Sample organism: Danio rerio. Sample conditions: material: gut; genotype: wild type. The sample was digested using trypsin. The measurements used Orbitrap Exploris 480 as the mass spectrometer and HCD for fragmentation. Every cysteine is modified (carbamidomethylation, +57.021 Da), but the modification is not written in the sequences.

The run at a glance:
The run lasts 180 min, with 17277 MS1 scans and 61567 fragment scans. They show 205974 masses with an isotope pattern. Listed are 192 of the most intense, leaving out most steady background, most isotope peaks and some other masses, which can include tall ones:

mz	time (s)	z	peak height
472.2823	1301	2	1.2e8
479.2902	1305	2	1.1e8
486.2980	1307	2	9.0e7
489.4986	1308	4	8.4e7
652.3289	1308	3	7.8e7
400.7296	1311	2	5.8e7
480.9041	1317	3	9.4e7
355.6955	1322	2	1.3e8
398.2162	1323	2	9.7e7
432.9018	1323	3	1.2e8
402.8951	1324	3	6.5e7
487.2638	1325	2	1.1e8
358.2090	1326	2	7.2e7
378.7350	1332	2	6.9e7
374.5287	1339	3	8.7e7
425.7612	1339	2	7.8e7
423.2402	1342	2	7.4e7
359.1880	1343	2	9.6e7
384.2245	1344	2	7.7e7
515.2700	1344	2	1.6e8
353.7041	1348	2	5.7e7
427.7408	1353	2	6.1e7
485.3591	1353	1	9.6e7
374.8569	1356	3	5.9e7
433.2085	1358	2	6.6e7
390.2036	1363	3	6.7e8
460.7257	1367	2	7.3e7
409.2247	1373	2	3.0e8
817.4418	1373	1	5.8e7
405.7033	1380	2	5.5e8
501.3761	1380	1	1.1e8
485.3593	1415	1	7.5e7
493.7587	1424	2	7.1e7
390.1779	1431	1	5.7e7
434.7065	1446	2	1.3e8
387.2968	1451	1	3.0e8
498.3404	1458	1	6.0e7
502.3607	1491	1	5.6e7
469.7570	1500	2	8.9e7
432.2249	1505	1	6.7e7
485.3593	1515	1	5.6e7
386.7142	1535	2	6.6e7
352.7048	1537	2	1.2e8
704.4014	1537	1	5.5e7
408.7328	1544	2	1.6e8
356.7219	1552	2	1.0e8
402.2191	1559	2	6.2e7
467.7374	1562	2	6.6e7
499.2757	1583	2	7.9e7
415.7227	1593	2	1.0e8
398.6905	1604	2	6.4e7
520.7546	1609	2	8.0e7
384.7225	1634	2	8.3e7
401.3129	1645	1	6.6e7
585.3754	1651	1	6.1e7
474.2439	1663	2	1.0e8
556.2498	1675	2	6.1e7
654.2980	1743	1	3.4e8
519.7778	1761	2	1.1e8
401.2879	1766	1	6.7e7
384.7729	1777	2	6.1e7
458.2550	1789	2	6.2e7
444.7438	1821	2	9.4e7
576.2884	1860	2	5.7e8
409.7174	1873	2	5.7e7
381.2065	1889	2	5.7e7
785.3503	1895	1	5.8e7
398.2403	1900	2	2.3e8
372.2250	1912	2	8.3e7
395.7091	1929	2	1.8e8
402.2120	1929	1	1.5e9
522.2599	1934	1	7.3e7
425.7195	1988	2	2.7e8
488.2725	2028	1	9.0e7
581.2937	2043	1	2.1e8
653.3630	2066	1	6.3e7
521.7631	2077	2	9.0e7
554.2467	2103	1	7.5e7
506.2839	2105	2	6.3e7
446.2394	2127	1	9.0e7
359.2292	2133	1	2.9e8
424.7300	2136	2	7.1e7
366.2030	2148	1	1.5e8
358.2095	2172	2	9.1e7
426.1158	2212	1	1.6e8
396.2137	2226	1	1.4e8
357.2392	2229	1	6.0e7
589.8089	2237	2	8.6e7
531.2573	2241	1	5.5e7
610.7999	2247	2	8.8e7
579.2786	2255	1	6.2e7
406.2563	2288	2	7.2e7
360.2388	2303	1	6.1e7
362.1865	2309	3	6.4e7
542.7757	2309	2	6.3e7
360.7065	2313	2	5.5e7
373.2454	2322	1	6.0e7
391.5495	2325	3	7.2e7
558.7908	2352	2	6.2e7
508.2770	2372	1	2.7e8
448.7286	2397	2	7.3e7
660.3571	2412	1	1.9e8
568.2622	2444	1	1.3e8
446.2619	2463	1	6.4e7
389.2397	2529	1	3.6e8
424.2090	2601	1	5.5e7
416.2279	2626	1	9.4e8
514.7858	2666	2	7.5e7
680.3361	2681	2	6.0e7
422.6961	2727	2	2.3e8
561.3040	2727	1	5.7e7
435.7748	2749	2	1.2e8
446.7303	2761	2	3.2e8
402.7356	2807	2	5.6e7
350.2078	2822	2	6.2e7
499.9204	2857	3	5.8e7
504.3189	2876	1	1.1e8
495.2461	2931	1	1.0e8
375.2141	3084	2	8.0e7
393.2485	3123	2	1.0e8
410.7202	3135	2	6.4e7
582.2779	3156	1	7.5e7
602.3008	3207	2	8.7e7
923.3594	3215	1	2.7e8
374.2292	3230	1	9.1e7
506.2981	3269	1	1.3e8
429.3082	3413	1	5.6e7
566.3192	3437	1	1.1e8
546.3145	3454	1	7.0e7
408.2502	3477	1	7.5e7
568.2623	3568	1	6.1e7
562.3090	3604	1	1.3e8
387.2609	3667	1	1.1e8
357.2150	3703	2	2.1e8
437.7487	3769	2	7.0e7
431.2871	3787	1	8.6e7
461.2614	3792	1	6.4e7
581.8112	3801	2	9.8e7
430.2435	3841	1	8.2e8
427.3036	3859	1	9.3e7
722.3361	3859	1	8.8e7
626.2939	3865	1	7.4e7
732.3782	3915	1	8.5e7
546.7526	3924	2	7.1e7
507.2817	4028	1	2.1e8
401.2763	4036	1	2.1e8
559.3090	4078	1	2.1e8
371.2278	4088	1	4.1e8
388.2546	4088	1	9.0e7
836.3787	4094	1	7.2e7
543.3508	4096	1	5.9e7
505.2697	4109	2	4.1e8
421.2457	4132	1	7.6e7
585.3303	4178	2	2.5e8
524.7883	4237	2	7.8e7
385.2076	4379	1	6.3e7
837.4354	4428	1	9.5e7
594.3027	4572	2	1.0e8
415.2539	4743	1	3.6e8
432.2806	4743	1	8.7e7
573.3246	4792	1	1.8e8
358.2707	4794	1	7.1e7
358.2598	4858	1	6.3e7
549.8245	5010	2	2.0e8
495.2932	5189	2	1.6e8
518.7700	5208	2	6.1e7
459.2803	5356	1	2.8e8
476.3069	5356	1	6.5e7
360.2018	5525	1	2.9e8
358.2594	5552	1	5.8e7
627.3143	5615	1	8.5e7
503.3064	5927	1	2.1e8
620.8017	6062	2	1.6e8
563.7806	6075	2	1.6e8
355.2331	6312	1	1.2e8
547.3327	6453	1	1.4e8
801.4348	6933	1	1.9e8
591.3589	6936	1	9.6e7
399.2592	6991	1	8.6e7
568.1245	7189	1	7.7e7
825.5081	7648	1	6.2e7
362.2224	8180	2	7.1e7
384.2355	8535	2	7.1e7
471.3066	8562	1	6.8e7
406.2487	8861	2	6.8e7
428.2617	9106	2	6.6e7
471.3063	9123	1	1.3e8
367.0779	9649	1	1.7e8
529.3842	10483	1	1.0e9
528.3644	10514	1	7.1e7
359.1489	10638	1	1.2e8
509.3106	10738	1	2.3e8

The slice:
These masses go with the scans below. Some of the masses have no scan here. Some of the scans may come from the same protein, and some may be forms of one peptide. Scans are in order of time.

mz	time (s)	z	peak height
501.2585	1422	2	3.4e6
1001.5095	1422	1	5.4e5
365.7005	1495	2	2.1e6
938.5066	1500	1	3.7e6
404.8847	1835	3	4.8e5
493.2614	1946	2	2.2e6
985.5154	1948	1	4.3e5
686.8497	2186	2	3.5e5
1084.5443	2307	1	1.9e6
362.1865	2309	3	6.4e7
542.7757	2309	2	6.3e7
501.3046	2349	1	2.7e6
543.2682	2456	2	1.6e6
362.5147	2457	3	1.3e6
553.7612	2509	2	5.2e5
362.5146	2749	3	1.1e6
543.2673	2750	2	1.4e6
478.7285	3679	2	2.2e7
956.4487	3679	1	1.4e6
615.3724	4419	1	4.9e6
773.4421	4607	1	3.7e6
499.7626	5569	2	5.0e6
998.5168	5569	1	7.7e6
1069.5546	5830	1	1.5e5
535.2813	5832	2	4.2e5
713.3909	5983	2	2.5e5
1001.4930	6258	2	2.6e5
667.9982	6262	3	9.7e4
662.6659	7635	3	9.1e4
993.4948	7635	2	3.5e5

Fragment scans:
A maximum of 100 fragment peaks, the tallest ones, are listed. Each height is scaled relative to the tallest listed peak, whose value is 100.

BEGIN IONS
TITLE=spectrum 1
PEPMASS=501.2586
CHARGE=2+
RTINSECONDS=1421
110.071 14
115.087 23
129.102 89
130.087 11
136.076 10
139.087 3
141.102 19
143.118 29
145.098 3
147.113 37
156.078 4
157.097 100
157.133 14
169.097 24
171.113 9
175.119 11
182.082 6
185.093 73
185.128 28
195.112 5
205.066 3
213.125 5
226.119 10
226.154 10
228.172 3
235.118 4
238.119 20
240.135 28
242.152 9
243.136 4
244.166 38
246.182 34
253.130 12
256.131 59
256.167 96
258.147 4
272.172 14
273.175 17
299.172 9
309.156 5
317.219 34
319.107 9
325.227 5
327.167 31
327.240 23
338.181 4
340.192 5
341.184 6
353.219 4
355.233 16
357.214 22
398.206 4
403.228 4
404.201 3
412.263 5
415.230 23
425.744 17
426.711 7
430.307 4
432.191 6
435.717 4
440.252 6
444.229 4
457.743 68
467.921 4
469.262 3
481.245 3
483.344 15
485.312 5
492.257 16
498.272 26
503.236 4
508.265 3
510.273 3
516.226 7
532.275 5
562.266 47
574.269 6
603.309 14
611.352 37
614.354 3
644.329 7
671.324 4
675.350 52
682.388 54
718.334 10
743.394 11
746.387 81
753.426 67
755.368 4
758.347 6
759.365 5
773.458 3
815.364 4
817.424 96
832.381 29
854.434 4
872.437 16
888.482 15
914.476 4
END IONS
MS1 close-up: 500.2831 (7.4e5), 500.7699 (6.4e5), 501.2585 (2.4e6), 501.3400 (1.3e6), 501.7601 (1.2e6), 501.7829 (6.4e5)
Peaks accounted for:
m/z 129.102: y_1-H2O
m/z 130.087: y_1-NH3
m/z 141.102: internal PA-CO
m/z 147.113: y_1
m/z 157.097: a_2
m/z 157.133: internal AI-CO
m/z 169.097: internal PA
m/z 185.093: b_2
m/z 185.128: internal AI
m/z 205.066: internal M[Oxidation]G
m/z 226.154: y_2-H2O
m/z 238.119: b_3-H2O
m/z 240.135: internal PAA
m/z 244.166: y_2
m/z 256.131: b_3
m/z 256.167: internal AAI
m/z 299.172: a_4
m/z 309.156: b_4-H2O
m/z 319.107: internal M[Oxidation]GN
m/z 327.167: b_4
m/z 338.181: y_6(2+)
m/z 341.184: y_3-NH3
m/z 353.219: internal PAAI
m/z 398.206: y_4-NH3
m/z 415.230: y_4
m/z 425.744: y_9-CH4SO(2+)
m/z 432.191: internal IM[Oxidation]GN
m/z 440.252: b_5
m/z 457.743: y_9(2+)
m/z 469.262: parent-CH4SO(2+)
m/z 492.257: parent-H2O(2+)
m/z 562.266: y_5
m/z 611.352: y_6-CH4SO
m/z 675.350: y_6
m/z 682.388: y_7-CH4SO
m/z 746.387: y_7
m/z 753.426: y_8-CH4SO
m/z 758.347: b_8
m/z 817.424: y_8
m/z 914.476: y_9
Putative peptide: SPAAIM[Oxidation]GNPK, 0.99
From: Hemoglobin subunit beta-2 (ba2, Q90485) (or a close relative)

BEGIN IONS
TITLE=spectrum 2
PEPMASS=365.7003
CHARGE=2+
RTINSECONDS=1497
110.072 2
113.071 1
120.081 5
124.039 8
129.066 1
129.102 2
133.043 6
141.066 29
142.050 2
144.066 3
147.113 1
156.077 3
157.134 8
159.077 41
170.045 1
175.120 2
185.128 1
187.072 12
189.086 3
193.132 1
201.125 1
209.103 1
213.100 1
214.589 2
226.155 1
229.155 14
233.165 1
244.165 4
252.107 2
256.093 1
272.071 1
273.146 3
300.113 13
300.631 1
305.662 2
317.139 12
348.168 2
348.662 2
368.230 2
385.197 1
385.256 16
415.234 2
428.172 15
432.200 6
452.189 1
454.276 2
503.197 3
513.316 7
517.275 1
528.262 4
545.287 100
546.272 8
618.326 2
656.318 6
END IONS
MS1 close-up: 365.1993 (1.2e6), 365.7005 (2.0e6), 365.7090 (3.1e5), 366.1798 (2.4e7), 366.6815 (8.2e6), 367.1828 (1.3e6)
Peaks accounted for:
m/z 129.102: y_1-H2O
m/z 147.113: y_1
m/z 157.134: a_2
m/z 185.128: b_2
m/z 226.155: y_2-H2O
m/z 244.165: y_2
m/z 415.234: y_4
m/z 546.272: y_5
Putative peptide: AIMGNPK, 0.40
From: Hemoglobin subunit beta-2 (ba2, Q90485) (or a close relative), if the peptide is right

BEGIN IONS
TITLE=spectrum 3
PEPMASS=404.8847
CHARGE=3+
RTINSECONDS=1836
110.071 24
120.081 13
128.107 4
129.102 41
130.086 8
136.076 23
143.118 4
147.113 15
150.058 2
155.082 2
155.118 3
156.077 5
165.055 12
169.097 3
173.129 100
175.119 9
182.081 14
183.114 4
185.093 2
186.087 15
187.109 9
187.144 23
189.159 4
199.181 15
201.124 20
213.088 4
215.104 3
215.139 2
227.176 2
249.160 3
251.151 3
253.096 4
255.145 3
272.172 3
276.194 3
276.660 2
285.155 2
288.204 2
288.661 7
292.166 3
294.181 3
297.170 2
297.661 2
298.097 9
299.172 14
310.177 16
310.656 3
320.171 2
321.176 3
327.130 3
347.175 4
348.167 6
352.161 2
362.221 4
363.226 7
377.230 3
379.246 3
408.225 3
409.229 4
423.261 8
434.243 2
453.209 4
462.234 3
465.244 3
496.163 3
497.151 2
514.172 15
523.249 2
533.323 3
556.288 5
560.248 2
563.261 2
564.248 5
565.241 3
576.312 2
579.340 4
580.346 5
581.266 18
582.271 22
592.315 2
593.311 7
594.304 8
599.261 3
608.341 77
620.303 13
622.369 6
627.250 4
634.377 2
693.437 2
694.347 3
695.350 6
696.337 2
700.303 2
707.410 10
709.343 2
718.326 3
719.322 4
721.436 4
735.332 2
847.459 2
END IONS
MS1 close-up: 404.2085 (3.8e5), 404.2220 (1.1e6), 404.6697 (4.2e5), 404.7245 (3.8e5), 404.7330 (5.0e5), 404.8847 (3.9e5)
Peaks accounted for:
m/z 110.071: imm H
m/z 120.081: imm F
m/z 129.102: y_1-H2O
m/z 130.086: y_1-NH3
m/z 147.113: y_1
m/z 288.661: b_5-NH3(2+)
m/z 294.181: y_2
m/z 310.656: y_5(2+)
m/z 362.221: b_3-NH3
m/z 379.246: b_3
m/z 408.225: y_3
m/z 523.249: y_4
m/z 576.312: b_5-NH3
m/z 620.303: y_5
m/z 735.332: y_6
Putative peptide: KLHVDPDNFK, 0.90
From: Hemoglobin subunit beta-2 (ba2, Q90485) (or a close relative)

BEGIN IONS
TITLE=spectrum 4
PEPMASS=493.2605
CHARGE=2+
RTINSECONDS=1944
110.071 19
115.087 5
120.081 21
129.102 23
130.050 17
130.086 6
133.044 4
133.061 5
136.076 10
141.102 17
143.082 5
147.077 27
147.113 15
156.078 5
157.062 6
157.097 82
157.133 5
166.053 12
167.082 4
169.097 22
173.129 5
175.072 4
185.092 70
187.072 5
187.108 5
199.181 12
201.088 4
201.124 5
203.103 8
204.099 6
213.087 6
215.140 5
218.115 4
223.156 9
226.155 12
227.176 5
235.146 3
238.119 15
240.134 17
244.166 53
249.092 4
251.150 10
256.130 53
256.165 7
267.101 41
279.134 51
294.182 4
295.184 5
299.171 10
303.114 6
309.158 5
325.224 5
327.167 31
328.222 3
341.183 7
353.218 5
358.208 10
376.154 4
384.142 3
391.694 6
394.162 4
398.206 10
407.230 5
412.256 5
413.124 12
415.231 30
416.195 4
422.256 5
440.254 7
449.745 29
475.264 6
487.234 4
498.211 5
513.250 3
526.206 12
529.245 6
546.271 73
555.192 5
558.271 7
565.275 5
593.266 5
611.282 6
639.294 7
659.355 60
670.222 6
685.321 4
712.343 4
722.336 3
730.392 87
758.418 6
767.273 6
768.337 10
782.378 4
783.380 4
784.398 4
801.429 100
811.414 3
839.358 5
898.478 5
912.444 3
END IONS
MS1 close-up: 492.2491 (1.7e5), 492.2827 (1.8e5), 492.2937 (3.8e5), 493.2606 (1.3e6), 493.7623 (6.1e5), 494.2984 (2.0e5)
Against scan 1, this peptide measures about 16.00 Da lighter. Shared peaks include scan 1's b_2, b_3, b_4, b_5, y_1, y_2 and y_4. Moved by the same mass: scan 1's y_5 to 546.271, y_6 to 659.355, y_7 to 730.392, y_8 to 801.429, y_9 to 898.478.
Peaks accounted for:
m/z 115.087: internal AA-CO
m/z 129.102: y_1-H2O
m/z 130.086: y_1-NH3
m/z 141.102: internal PA-CO
m/z 143.082: internal AA
m/z 147.113: y_1
m/z 157.097: a_2
m/z 167.082: b_2-H2O
m/z 169.097: internal PA
m/z 185.092: b_2
m/z 226.155: y_2-H2O
m/z 238.119: b_3-H2O
m/z 240.134: internal PAA
m/z 244.166: y_2
m/z 256.130: b_3
m/z 256.165: internal AAI
m/z 299.171: a_4
m/z 303.114: internal MGN
m/z 309.158: b_4-H2O
m/z 327.167: b_4
m/z 341.183: y_3-NH3
m/z 353.218: internal PAAI
m/z 358.208: y_3
m/z 398.206: y_4-NH3
m/z 412.256: a_5
m/z 415.231: y_4
m/z 416.195: internal IMGN
m/z 440.254: b_5
m/z 449.745: y_9(2+)
m/z 529.245: y_5-NH3
m/z 546.271: y_5
m/z 659.355: y_6
m/z 730.392: y_7
m/z 784.398: y_8-NH3
m/z 801.429: y_8
m/z 898.478: y_9
Putative peptide: SPAAIMGNPK, 0.99
From: Hemoglobin subunit beta-2 (ba2, Q90485) (or a close relative)

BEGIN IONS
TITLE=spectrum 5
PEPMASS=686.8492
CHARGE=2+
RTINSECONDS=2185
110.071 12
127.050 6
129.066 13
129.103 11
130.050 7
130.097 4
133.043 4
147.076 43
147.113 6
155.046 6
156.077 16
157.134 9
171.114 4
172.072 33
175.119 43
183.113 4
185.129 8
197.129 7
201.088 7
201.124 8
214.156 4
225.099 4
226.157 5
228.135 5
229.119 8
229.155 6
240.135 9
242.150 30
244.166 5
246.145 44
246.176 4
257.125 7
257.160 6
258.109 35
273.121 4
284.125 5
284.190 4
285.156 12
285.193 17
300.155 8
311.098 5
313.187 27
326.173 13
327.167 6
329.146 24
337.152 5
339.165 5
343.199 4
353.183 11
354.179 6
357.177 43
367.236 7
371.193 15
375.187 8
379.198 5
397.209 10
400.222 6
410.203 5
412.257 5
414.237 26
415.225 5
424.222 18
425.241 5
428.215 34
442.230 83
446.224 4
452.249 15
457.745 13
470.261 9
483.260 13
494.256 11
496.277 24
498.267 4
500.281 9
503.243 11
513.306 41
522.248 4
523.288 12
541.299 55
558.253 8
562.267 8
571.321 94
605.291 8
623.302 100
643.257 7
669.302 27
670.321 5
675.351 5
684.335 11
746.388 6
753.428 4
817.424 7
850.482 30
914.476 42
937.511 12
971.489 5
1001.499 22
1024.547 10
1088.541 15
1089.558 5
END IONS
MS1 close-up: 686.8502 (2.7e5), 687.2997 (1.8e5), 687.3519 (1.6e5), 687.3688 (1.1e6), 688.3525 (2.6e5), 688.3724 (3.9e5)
Against scan 1, this peptide measures about 371.18 Da heavier. Shared peaks include that scan's y_1, y_2, y_5, y_6, y_7, y_8, y_9 and y_9(2+).
Peaks accounted for:
m/z 129.103: y_1-H2O
m/z 147.113: y_1
m/z 155.046: b_2-NH3
m/z 172.072: b_2
m/z 226.157: y_2-H2O
m/z 244.166: y_2
m/z 257.160: a_3
m/z 285.156: b_3
m/z 354.179: b_4-H2O
m/z 457.745: y_9(2+)
m/z 498.267: y_5-CH4SO
m/z 562.267: y_5
m/z 675.351: y_6
m/z 746.388: y_7
m/z 753.428: y_8-CH4SO
m/z 817.424: y_8
m/z 850.482: y_9-CH4SO
m/z 914.476: y_9
m/z 937.511: y_10-CH4SO
m/z 1024.547: y_11-CH4SO
m/z 1088.541: y_11
Putative peptide: GNLSSPAAIM[Oxidation]GNPK, 0.90
From: Hemoglobin subunit beta-2 (ba2, Q90485) (or a close relative)

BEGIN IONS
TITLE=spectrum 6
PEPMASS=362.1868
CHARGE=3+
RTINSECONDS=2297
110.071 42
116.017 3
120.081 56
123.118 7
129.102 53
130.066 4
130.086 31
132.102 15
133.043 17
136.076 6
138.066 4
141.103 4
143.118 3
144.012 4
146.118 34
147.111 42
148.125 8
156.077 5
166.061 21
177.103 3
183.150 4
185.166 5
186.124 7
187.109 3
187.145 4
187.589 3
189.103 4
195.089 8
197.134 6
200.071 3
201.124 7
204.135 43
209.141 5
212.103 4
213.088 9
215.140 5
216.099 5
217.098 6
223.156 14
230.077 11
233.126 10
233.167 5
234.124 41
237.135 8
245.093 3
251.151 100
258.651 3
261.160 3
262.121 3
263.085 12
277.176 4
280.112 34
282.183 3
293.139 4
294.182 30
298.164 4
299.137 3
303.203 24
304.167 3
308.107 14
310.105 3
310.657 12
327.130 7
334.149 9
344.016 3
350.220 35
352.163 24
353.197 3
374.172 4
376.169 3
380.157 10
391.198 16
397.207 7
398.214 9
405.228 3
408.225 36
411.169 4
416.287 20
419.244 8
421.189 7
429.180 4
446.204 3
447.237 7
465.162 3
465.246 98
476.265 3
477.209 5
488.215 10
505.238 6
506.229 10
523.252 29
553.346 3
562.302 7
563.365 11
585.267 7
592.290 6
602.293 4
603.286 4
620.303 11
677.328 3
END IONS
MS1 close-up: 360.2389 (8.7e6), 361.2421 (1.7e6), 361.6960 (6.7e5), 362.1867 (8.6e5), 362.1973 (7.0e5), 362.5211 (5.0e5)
Compared with scan 3, this peptide measures about 128.09 Da lighter. Shared peaks include scan 3's y_1, y_2, y_3, y_4, y_5 and y_5(2+). Shifted by that mass: that scan's b_3 to 251.151 (b_2 here).
Peaks accounted for:
m/z 110.071: imm H
m/z 120.081: imm F
m/z 129.102: y_1-H2O
m/z 130.086: y_1-NH3
m/z 147.111: y_1
m/z 209.141: internal HV-CO
m/z 213.088: internal DP
m/z 223.156: a_2
m/z 230.077: internal DN
m/z 233.126: b_4(2+)
m/z 234.124: internal NF-CO
m/z 237.135: internal HV
m/z 251.151: b_2
m/z 262.121: internal NF
m/z 294.182: y_2
m/z 310.657: y_5(2+)
m/z 327.130: internal PDN
m/z 350.220: b_3
m/z 352.163: internal HVD
m/z 391.198: y_3-NH3
m/z 408.225: y_3
m/z 447.237: b_4-H2O
m/z 465.246: b_4
m/z 505.238: y_4-H2O
m/z 506.229: y_4-NH3
m/z 523.252: y_4
m/z 562.302: b_5
m/z 602.293: y_5-H2O
m/z 620.303: y_5
m/z 677.328: b_6
Putative peptide: LHVDPDNFK, 0.99
From: Hemoglobin subunit beta-2 (ba2, Q90485) (or a close relative)

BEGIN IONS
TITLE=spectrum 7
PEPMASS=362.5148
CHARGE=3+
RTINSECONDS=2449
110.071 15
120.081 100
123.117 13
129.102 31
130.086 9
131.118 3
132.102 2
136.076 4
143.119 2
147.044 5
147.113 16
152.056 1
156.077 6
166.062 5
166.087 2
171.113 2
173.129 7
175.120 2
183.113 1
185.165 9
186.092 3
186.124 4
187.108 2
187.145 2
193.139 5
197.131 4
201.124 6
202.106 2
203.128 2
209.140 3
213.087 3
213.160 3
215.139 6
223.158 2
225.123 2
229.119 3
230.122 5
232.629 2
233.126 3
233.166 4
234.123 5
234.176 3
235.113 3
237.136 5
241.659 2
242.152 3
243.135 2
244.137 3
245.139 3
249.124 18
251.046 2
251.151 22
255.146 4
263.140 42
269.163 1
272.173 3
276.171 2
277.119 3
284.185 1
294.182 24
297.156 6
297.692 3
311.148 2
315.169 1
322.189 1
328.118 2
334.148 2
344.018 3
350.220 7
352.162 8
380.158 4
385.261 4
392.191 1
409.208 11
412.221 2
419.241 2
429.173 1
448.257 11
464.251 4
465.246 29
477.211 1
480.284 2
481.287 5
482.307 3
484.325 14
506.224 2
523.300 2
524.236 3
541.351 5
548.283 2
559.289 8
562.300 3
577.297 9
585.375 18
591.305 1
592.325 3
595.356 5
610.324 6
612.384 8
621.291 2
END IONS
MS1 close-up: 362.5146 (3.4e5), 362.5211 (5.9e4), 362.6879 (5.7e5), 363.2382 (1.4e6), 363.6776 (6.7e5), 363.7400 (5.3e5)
Against scan 6, the neutral mass is about 0.98 Da heavier. The peaks in common include scan 6's b_2, b_3, b_4, b_4(2+), b_5, y_1 and y_2. Moved by the same mass, divided by the ion's charge: that scan's y_3 to 409.208, y_4 to 524.236, y_5 to 621.291, y_5(2+) to 311.148.
Peaks accounted for:
m/z 110.071: imm H
m/z 120.081: imm F
m/z 129.102: y_1-H2O
m/z 130.086: y_1-NH3
m/z 147.113: y_1
m/z 223.158: a_2
m/z 233.126: b_4(2+)
m/z 251.151: b_2
m/z 276.171: y_2-H2O
m/z 294.182: y_2
m/z 311.148: y_5(2+)
m/z 350.220: b_3
m/z 352.162: internal HVD
m/z 409.208: y_3
m/z 465.246: b_4
m/z 506.224: y_4-H2O
m/z 524.236: y_4
m/z 562.300: b_5
m/z 621.291: y_5
Putative peptide: LHVDPDN[Deamidated]FK, 0.99
From: Hemoglobin subunit beta-2 (ba2, Q90485) (or a close relative)

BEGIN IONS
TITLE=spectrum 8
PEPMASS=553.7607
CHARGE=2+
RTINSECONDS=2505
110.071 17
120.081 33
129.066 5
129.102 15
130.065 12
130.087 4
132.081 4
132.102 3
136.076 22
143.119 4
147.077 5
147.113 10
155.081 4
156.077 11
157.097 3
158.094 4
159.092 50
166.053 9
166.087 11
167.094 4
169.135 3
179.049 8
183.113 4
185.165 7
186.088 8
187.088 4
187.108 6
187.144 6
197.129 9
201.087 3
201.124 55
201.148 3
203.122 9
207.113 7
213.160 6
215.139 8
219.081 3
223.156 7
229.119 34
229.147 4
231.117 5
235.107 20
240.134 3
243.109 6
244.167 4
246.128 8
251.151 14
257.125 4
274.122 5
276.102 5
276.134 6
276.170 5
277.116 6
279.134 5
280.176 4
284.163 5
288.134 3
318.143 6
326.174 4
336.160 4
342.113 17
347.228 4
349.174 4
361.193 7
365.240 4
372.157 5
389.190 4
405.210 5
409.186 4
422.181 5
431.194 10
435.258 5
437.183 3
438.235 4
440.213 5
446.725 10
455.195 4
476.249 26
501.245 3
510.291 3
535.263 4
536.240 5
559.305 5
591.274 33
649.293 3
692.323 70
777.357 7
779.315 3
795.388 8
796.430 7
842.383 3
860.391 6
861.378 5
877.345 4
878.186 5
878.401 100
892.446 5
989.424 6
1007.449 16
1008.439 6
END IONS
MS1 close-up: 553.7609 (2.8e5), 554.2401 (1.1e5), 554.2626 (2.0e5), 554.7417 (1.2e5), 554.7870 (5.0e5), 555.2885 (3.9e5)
Peaks accounted for:
m/z 159.092: imm W
m/z 201.087: internal AE
m/z 201.124: a_2
m/z 229.119: b_2
m/z 276.170: y_2
m/z 288.134: internal WT
m/z 405.210: y_3
m/z 431.194: y_7-NH3(2+)
m/z 476.249: y_4
m/z 591.274: y_5
m/z 692.323: y_6
m/z 860.391: y_7-H2O
m/z 861.378: y_7-NH3
m/z 878.401: y_7
m/z 1007.449: y_8
Putative peptide: VEWTDAERT, 0.99
From: Hemoglobin subunit beta-2 (ba2, Q90485) (or a close relative)

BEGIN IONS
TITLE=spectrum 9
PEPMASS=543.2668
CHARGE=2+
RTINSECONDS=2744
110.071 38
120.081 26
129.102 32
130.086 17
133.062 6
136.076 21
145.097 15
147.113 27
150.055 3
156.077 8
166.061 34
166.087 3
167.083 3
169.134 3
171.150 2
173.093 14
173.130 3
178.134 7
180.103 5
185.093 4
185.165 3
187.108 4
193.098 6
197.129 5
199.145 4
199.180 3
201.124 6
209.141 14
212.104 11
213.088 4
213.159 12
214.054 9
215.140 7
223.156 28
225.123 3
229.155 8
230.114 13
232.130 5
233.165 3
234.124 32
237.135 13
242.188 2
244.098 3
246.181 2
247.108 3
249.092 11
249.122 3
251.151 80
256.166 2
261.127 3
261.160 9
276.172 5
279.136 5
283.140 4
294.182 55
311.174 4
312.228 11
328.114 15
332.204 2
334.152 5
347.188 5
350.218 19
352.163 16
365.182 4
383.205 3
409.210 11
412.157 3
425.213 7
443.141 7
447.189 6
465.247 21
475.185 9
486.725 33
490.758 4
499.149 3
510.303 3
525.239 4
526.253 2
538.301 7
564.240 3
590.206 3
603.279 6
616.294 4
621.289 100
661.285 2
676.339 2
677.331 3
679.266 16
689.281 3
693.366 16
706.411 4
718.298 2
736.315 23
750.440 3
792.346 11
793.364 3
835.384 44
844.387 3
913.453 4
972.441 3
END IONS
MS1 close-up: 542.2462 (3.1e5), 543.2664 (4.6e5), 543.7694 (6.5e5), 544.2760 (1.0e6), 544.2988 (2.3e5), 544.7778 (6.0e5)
Same neutral mass as scan 7, in a different charge state, but 5 min later. The peaks in common include that scan's b_2, b_3, b_4, y_1, y_2, y_3 and y_5.
Peaks accounted for:
m/z 110.071: imm H
m/z 120.081: imm F
m/z 129.102: y_1-H2O
m/z 130.086: y_1-NH3
m/z 147.113: y_1
m/z 185.093: internal DP-CO
m/z 209.141: internal HV-CO
m/z 213.088: internal DP
m/z 223.156: a_2
m/z 237.135: internal HV
m/z 251.151: b_2
m/z 276.172: y_2-H2O
m/z 294.182: y_2
m/z 328.114: internal DPD
m/z 350.218: b_3
m/z 352.163: internal HVD
m/z 409.210: y_3
m/z 443.141: internal DPDN[Deamidated]
m/z 465.247: b_4
m/z 475.185: internal PDN[Deamidated]F
m/z 486.725: y_8(2+)
m/z 603.279: y_5-H2O
m/z 621.289: y_5
m/z 677.331: b_6
m/z 718.298: y_6-H2O
m/z 736.315: y_6
m/z 792.346: b_7
m/z 835.384: y_7
m/z 972.441: y_8
Putative peptide: LHVDPDN[Deamidated]FK, 0.99
From: Hemoglobin subunit beta-2 (ba2, Q90485) (or a close relative)

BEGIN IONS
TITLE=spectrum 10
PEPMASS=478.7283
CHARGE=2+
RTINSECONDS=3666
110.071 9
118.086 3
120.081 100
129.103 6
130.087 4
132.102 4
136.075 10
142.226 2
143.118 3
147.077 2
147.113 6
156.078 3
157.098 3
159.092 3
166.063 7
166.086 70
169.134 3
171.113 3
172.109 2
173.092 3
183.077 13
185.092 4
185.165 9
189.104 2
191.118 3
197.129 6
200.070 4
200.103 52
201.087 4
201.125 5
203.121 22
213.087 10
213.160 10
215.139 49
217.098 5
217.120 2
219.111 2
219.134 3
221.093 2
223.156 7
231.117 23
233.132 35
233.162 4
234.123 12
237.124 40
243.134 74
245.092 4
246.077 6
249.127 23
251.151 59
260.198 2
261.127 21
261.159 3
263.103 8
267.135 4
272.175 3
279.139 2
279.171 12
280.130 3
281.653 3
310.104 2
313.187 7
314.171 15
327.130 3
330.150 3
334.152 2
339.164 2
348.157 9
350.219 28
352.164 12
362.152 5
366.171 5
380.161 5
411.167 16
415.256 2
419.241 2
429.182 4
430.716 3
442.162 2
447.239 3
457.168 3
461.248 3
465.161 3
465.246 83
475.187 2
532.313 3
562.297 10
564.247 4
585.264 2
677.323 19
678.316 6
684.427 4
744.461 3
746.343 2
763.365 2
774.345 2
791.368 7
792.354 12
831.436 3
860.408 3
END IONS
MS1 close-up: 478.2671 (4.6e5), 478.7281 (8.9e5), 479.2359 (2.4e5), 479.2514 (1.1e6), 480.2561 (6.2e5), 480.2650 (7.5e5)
Against scan 6, this peptide measures about 128.10 Da lighter. Shared peaks include that scan's b_2, b_3, b_4, b_5 and b_6. Shifted by that mass: scan 6's y_2 to 166.086 (y_1 here), y_3 to 280.130 (y_2 here).
Peaks accounted for:
m/z 110.071: imm H
m/z 120.081: imm F
m/z 166.086: y_1
m/z 223.156: a_2
m/z 251.151: b_2
m/z 263.103: y_2-NH3
m/z 280.130: y_2
m/z 281.653: b_5(2+)
m/z 327.130: internal PDN
m/z 339.164: b_6(2+)
m/z 350.219: b_3
m/z 352.164: internal HVD
m/z 447.239: b_4-H2O
m/z 465.246: b_4
m/z 475.187: y_4-NH3
m/z 562.297: b_5
m/z 677.323: b_6
m/z 774.345: b_7-NH3
m/z 791.368: b_7
Putative peptide: LHVDPDNF, 0.98
From: Hemoglobin subunit beta-2 (ba2, Q90485) (or a close relative)

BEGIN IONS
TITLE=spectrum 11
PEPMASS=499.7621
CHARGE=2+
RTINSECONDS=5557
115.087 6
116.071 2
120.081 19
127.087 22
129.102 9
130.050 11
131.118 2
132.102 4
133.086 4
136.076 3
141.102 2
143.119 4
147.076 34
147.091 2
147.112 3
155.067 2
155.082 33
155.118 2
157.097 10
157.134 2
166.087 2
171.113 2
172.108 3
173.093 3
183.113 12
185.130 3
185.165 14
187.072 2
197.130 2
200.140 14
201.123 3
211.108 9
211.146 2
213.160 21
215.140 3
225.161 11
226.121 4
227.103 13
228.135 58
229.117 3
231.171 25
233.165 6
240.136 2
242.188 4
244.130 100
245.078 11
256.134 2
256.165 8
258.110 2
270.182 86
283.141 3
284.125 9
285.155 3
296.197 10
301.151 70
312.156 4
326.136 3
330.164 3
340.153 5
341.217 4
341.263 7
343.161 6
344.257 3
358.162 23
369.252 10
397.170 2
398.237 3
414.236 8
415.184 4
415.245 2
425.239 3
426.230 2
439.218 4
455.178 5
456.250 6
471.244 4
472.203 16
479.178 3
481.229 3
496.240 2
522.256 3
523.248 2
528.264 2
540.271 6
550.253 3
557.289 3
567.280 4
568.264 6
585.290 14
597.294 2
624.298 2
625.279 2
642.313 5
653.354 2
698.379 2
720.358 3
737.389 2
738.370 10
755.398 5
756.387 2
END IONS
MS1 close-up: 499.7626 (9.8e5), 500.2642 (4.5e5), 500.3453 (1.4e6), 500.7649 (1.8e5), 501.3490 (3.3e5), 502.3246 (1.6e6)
Peaks accounted for:
m/z 127.087: internal GP-CO
m/z 130.050: y_1-NH3
m/z 143.119: internal IG-CO
m/z 147.076: y_1
m/z 155.082: internal GP
m/z 171.113: internal IG
m/z 200.140: a_2
m/z 201.123: internal ID-CO
m/z 211.108: b_2-NH3
m/z 226.121: y_2-H2O
m/z 227.103: y_2-NH3
m/z 228.135: b_2
m/z 229.117: internal ID
m/z 244.130: y_2
m/z 245.078: internal DE
m/z 283.141: y_3-H2O
m/z 284.125: y_3-NH3
m/z 301.151: y_3
m/z 340.153: internal IDE-H2O
m/z 341.217: b_3
m/z 343.161: internal NID
m/z 358.162: internal IDE
m/z 414.236: y_4
m/z 415.184: internal DEIG
m/z 439.218: b_4-NH3
m/z 456.250: b_4
m/z 471.244: internal IDEI
m/z 472.203: internal NIDE
m/z 567.280: b_5-H2O
m/z 568.264: b_5-NH3
m/z 585.290: b_5
m/z 698.379: b_6
m/z 737.389: b_7-H2O
m/z 738.370: b_7-NH3
m/z 755.398: b_7
Putative peptide: LNIDEIGPQ, 0.99
From: Hemoglobin subunit beta-2 (ba2, Q90485) (or a close relative)

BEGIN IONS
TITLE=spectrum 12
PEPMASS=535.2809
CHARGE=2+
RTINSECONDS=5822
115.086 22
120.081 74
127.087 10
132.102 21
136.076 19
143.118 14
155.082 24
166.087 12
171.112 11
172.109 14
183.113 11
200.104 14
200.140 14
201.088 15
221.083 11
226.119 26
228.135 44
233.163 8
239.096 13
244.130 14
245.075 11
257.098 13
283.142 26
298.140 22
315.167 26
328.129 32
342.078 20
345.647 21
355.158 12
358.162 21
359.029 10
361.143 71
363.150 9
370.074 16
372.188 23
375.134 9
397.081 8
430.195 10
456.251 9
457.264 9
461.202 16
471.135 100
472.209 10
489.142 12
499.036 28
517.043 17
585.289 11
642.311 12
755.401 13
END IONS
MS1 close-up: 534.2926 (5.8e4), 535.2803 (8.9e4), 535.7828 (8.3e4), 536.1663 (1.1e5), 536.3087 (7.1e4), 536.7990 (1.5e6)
Relative to scan 11, this peptide measures about 71.04 Da heavier. Recurring here: that scan's b_2, b_4, b_5 and b_7. Moved by the same mass: that scan's y_2 to 315.167 (y_3 here), y_3 to 372.188 (y_4 here).
Peaks accounted for:
m/z 200.104: y_2-H2O
m/z 200.140: a_2
m/z 201.088: y_2-NH3
m/z 228.135: b_2
m/z 298.140: y_3-NH3
m/z 315.167: y_3
m/z 355.158: y_4-NH3
m/z 372.188: y_4
m/z 456.251: b_4
m/z 585.289: b_5
m/z 755.401: b_7
Putative peptide: LNIDEIGPQA, 0.99
From: Hemoglobin subunit beta-2 (ba2, Q90485) (or a close relative)

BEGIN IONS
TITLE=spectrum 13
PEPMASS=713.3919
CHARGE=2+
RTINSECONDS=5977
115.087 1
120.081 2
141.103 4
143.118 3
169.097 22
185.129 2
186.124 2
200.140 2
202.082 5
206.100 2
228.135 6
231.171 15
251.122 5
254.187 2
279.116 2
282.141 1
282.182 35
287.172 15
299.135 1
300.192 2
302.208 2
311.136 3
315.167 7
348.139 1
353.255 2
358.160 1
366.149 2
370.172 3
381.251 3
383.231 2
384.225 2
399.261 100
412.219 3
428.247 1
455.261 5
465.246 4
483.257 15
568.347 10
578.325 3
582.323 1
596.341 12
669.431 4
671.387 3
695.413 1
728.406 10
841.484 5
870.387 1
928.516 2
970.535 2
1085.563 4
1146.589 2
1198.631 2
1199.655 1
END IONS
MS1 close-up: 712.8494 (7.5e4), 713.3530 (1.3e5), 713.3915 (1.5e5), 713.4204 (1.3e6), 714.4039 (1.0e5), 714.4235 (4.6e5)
Relative to scan 12, this peptide measures about 356.22 Da heavier. Shared peaks include that scan's b_2. Moved by the same mass: scan 12's y_3 to 671.387 (y_6 here), y_4 to 728.406 (y_7 here).
Peaks accounted for:
m/z 200.140: a_2
m/z 228.135: b_2
m/z 671.387: y_6
m/z 728.406: y_7
m/z 841.484: y_8
m/z 970.535: y_9
m/z 1085.563: y_10
m/z 1198.631: y_11
Putative peptide: LNIDEIGPQALSR, 0.90
From: Hemoglobin subunit beta-2 (ba2, Q90485) (or a close relative)

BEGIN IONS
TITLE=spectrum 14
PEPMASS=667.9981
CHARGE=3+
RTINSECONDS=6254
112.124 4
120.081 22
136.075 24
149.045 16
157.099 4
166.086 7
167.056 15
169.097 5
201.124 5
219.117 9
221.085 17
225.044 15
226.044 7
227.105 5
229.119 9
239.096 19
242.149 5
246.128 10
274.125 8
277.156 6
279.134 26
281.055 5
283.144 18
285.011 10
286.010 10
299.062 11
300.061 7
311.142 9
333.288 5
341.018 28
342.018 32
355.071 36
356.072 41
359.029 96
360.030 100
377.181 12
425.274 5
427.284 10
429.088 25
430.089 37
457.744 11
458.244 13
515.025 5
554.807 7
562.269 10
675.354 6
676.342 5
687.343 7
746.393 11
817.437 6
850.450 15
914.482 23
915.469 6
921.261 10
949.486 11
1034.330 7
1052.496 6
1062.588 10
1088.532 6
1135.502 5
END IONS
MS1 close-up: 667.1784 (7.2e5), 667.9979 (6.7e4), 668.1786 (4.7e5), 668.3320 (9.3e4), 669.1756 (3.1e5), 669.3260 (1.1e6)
Compared with scan 5, the neutral mass is about 629.29 Da heavier. Recurring here: scan 5's y_5, y_6, y_7, y_8, y_9 and y_9(2+).
Peaks accounted for:
m/z 120.081: imm F
m/z 136.075: imm Y
m/z 283.144: a_2
m/z 311.142: b_2
m/z 457.744: y_9(2+)
m/z 458.244: y_9(2+) 13C
m/z 562.269: y_5
m/z 675.354: y_6
m/z 746.393: y_7
m/z 817.437: y_8
m/z 914.482: y_9
Putative peptide: YFATFGNLSSPAAIM[Oxidation]GNPK, 0.90
From: Hemoglobin subunit beta-2 (ba2, Q90485) (or a close relative)

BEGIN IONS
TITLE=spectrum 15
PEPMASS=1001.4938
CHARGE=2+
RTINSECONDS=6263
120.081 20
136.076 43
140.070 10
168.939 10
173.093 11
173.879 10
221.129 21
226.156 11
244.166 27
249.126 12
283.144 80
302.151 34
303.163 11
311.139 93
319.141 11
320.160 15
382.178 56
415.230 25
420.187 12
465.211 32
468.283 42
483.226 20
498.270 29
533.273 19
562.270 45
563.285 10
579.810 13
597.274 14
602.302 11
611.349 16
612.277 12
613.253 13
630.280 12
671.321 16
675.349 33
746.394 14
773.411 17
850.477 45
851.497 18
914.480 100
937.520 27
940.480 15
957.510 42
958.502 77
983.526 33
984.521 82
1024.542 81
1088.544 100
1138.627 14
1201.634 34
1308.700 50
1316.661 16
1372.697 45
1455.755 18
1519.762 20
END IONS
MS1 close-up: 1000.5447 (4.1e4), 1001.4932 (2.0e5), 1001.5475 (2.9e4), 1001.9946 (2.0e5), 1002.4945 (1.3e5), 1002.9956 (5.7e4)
The same neutral mass as scan 14, at another charge and at about the same time. Shared peaks include scan 14's b_2, y_5, y_6, y_7 and y_9.
Peaks accounted for:
m/z 120.081: imm F
m/z 136.076: imm Y
m/z 173.093: internal AT
m/z 221.129: internal TF-CO
m/z 226.156: y_2-H2O
m/z 244.166: y_2
m/z 249.126: internal TF
m/z 283.144: a_2
m/z 302.151: internal FAT-H2O
m/z 311.139: b_2
m/z 319.141: internal FGN
m/z 320.160: internal FAT
m/z 382.178: b_3
m/z 415.230: y_4
m/z 420.187: internal TFGN
m/z 465.211: b_4-H2O
m/z 483.226: b_4
m/z 498.270: y_5-CH4SO
m/z 562.270: y_5
m/z 611.349: y_6-CH4SO
m/z 612.277: b_5-H2O
m/z 675.349: y_6
m/z 746.394: y_7
m/z 850.477: y_9-CH4SO
m/z 914.480: y_9
m/z 1024.542: y_11-CH4SO
m/z 1088.544: y_11
m/z 1201.634: y_12
m/z 1308.700: y_14-CH4SO
m/z 1372.697: y_14
m/z 1455.755: y_15-CH4SO
m/z 1519.762: y_15
Putative peptide: YFATFGNLSSPAAIM[Oxidation]GNPK, 0.99
From: Hemoglobin subunit beta-2 (ba2, Q90485) (or a close relative)

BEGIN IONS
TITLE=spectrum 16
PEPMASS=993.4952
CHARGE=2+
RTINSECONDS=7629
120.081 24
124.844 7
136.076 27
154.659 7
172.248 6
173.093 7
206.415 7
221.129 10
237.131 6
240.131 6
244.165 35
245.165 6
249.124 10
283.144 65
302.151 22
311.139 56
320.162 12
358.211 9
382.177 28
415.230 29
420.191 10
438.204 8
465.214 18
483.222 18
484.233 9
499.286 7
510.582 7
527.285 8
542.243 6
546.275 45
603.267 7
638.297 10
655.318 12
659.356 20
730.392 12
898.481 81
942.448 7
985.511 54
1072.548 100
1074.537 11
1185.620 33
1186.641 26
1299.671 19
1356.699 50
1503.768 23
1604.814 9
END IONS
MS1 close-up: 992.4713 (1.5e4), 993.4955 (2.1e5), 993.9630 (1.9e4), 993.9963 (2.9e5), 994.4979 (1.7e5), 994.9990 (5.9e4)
Against scan 14, this peptide measures about 16.00 Da lighter. The peaks in common include that scan's b_2. Moved by the same mass: scan 14's y_5 to 546.275, y_6 to 659.356, y_7 to 730.392, y_9 to 898.481.
Peaks accounted for:
m/z 120.081: imm F
m/z 136.076: imm Y
m/z 173.093: internal AT
m/z 221.129: internal TF-CO
m/z 244.165: y_2
m/z 249.124: internal TF
m/z 283.144: a_2
m/z 302.151: internal IMG
m/z 311.139: b_2
m/z 320.162: internal FAT
m/z 358.211: y_3
m/z 382.177: b_3
m/z 415.230: y_4
m/z 420.191: internal TFGN
m/z 465.214: b_4-H2O
m/z 483.222: b_4
m/z 546.275: y_5
m/z 659.356: y_6
m/z 730.392: y_7
m/z 898.481: y_9
m/z 985.511: y_10
m/z 1072.548: y_11
m/z 1185.620: y_12
m/z 1299.671: y_13
m/z 1356.699: y_14
m/z 1503.768: y_15
m/z 1604.814: y_16
Putative peptide: YFATFGNLSSPAAIMGNPK, 0.99
From: Hemoglobin subunit beta-2 (ba2, Q90485) (or a close relative)

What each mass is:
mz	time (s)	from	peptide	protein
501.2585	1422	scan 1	SPAAIM[Oxidation]GNPK	ba2 (or a close relative)
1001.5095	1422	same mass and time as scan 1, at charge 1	SPAAIM[Oxidation]GNPK	ba2 (or a close relative)
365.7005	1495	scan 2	AIMGNPK (only a guess)	ba2 (or a close relative), if the peptide is right
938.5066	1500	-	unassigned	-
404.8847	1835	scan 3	KLHVDPDNFK	ba2 (or a close relative)
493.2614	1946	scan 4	SPAAIMGNPK	ba2 (or a close relative)
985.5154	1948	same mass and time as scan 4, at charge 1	SPAAIMGNPK	ba2 (or a close relative)
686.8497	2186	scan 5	GNLSSPAAIM[Oxidation]GNPK	ba2 (or a close relative)
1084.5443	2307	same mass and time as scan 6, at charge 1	LHVDPDNFK	ba2 (or a close relative)
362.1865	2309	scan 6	LHVDPDNFK	ba2 (or a close relative)
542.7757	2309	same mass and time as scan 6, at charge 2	LHVDPDNFK	ba2 (or a close relative)
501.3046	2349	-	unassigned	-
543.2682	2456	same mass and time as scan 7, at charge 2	LHVDPDN[Deamidated]FK	ba2 (or a close relative)
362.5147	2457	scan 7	LHVDPDN[Deamidated]FK	ba2 (or a close relative)
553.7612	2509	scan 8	VEWTDAERT	ba2 (or a close relative)
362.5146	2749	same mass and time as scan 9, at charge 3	LHVDPDN[Deamidated]FK	ba2 (or a close relative)
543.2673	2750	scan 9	LHVDPDN[Deamidated]FK	ba2 (or a close relative)
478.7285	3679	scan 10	LHVDPDNF	ba2 (or a close relative)
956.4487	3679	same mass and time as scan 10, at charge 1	LHVDPDNF	ba2 (or a close relative)
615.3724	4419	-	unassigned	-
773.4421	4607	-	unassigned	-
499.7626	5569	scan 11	LNIDEIGPQ	ba2 (or a close relative)
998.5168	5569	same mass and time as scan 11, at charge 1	LNIDEIGPQ	ba2 (or a close relative)
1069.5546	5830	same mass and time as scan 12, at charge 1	LNIDEIGPQA	ba2 (or a close relative)
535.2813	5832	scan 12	LNIDEIGPQA	ba2 (or a close relative)
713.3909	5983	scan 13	LNIDEIGPQALSR	ba2 (or a close relative)
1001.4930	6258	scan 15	YFATFGNLSSPAAIM[Oxidation]GNPK	ba2 (or a close relative)
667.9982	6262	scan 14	YFATFGNLSSPAAIM[Oxidation]GNPK	ba2 (or a close relative)
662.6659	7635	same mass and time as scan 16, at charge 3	YFATFGNLSSPAAIMGNPK	ba2 (or a close relative)
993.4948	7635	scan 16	YFATFGNLSSPAAIMGNPK	ba2 (or a close relative)

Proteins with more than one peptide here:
- Scans 1, 3, 4, 5, 6, 7, 8, 9, 10, 11, 12, 13, 14, 15 and 16: 10 peptides of Hemoglobin subunit beta-2 (ba2, Q90485). These scans cover residues 2-10, 19-31, 42-60 and 96-105 of its 148 residues. 8 of the peptides could also come from a close relative. Scan 2 may belong here too.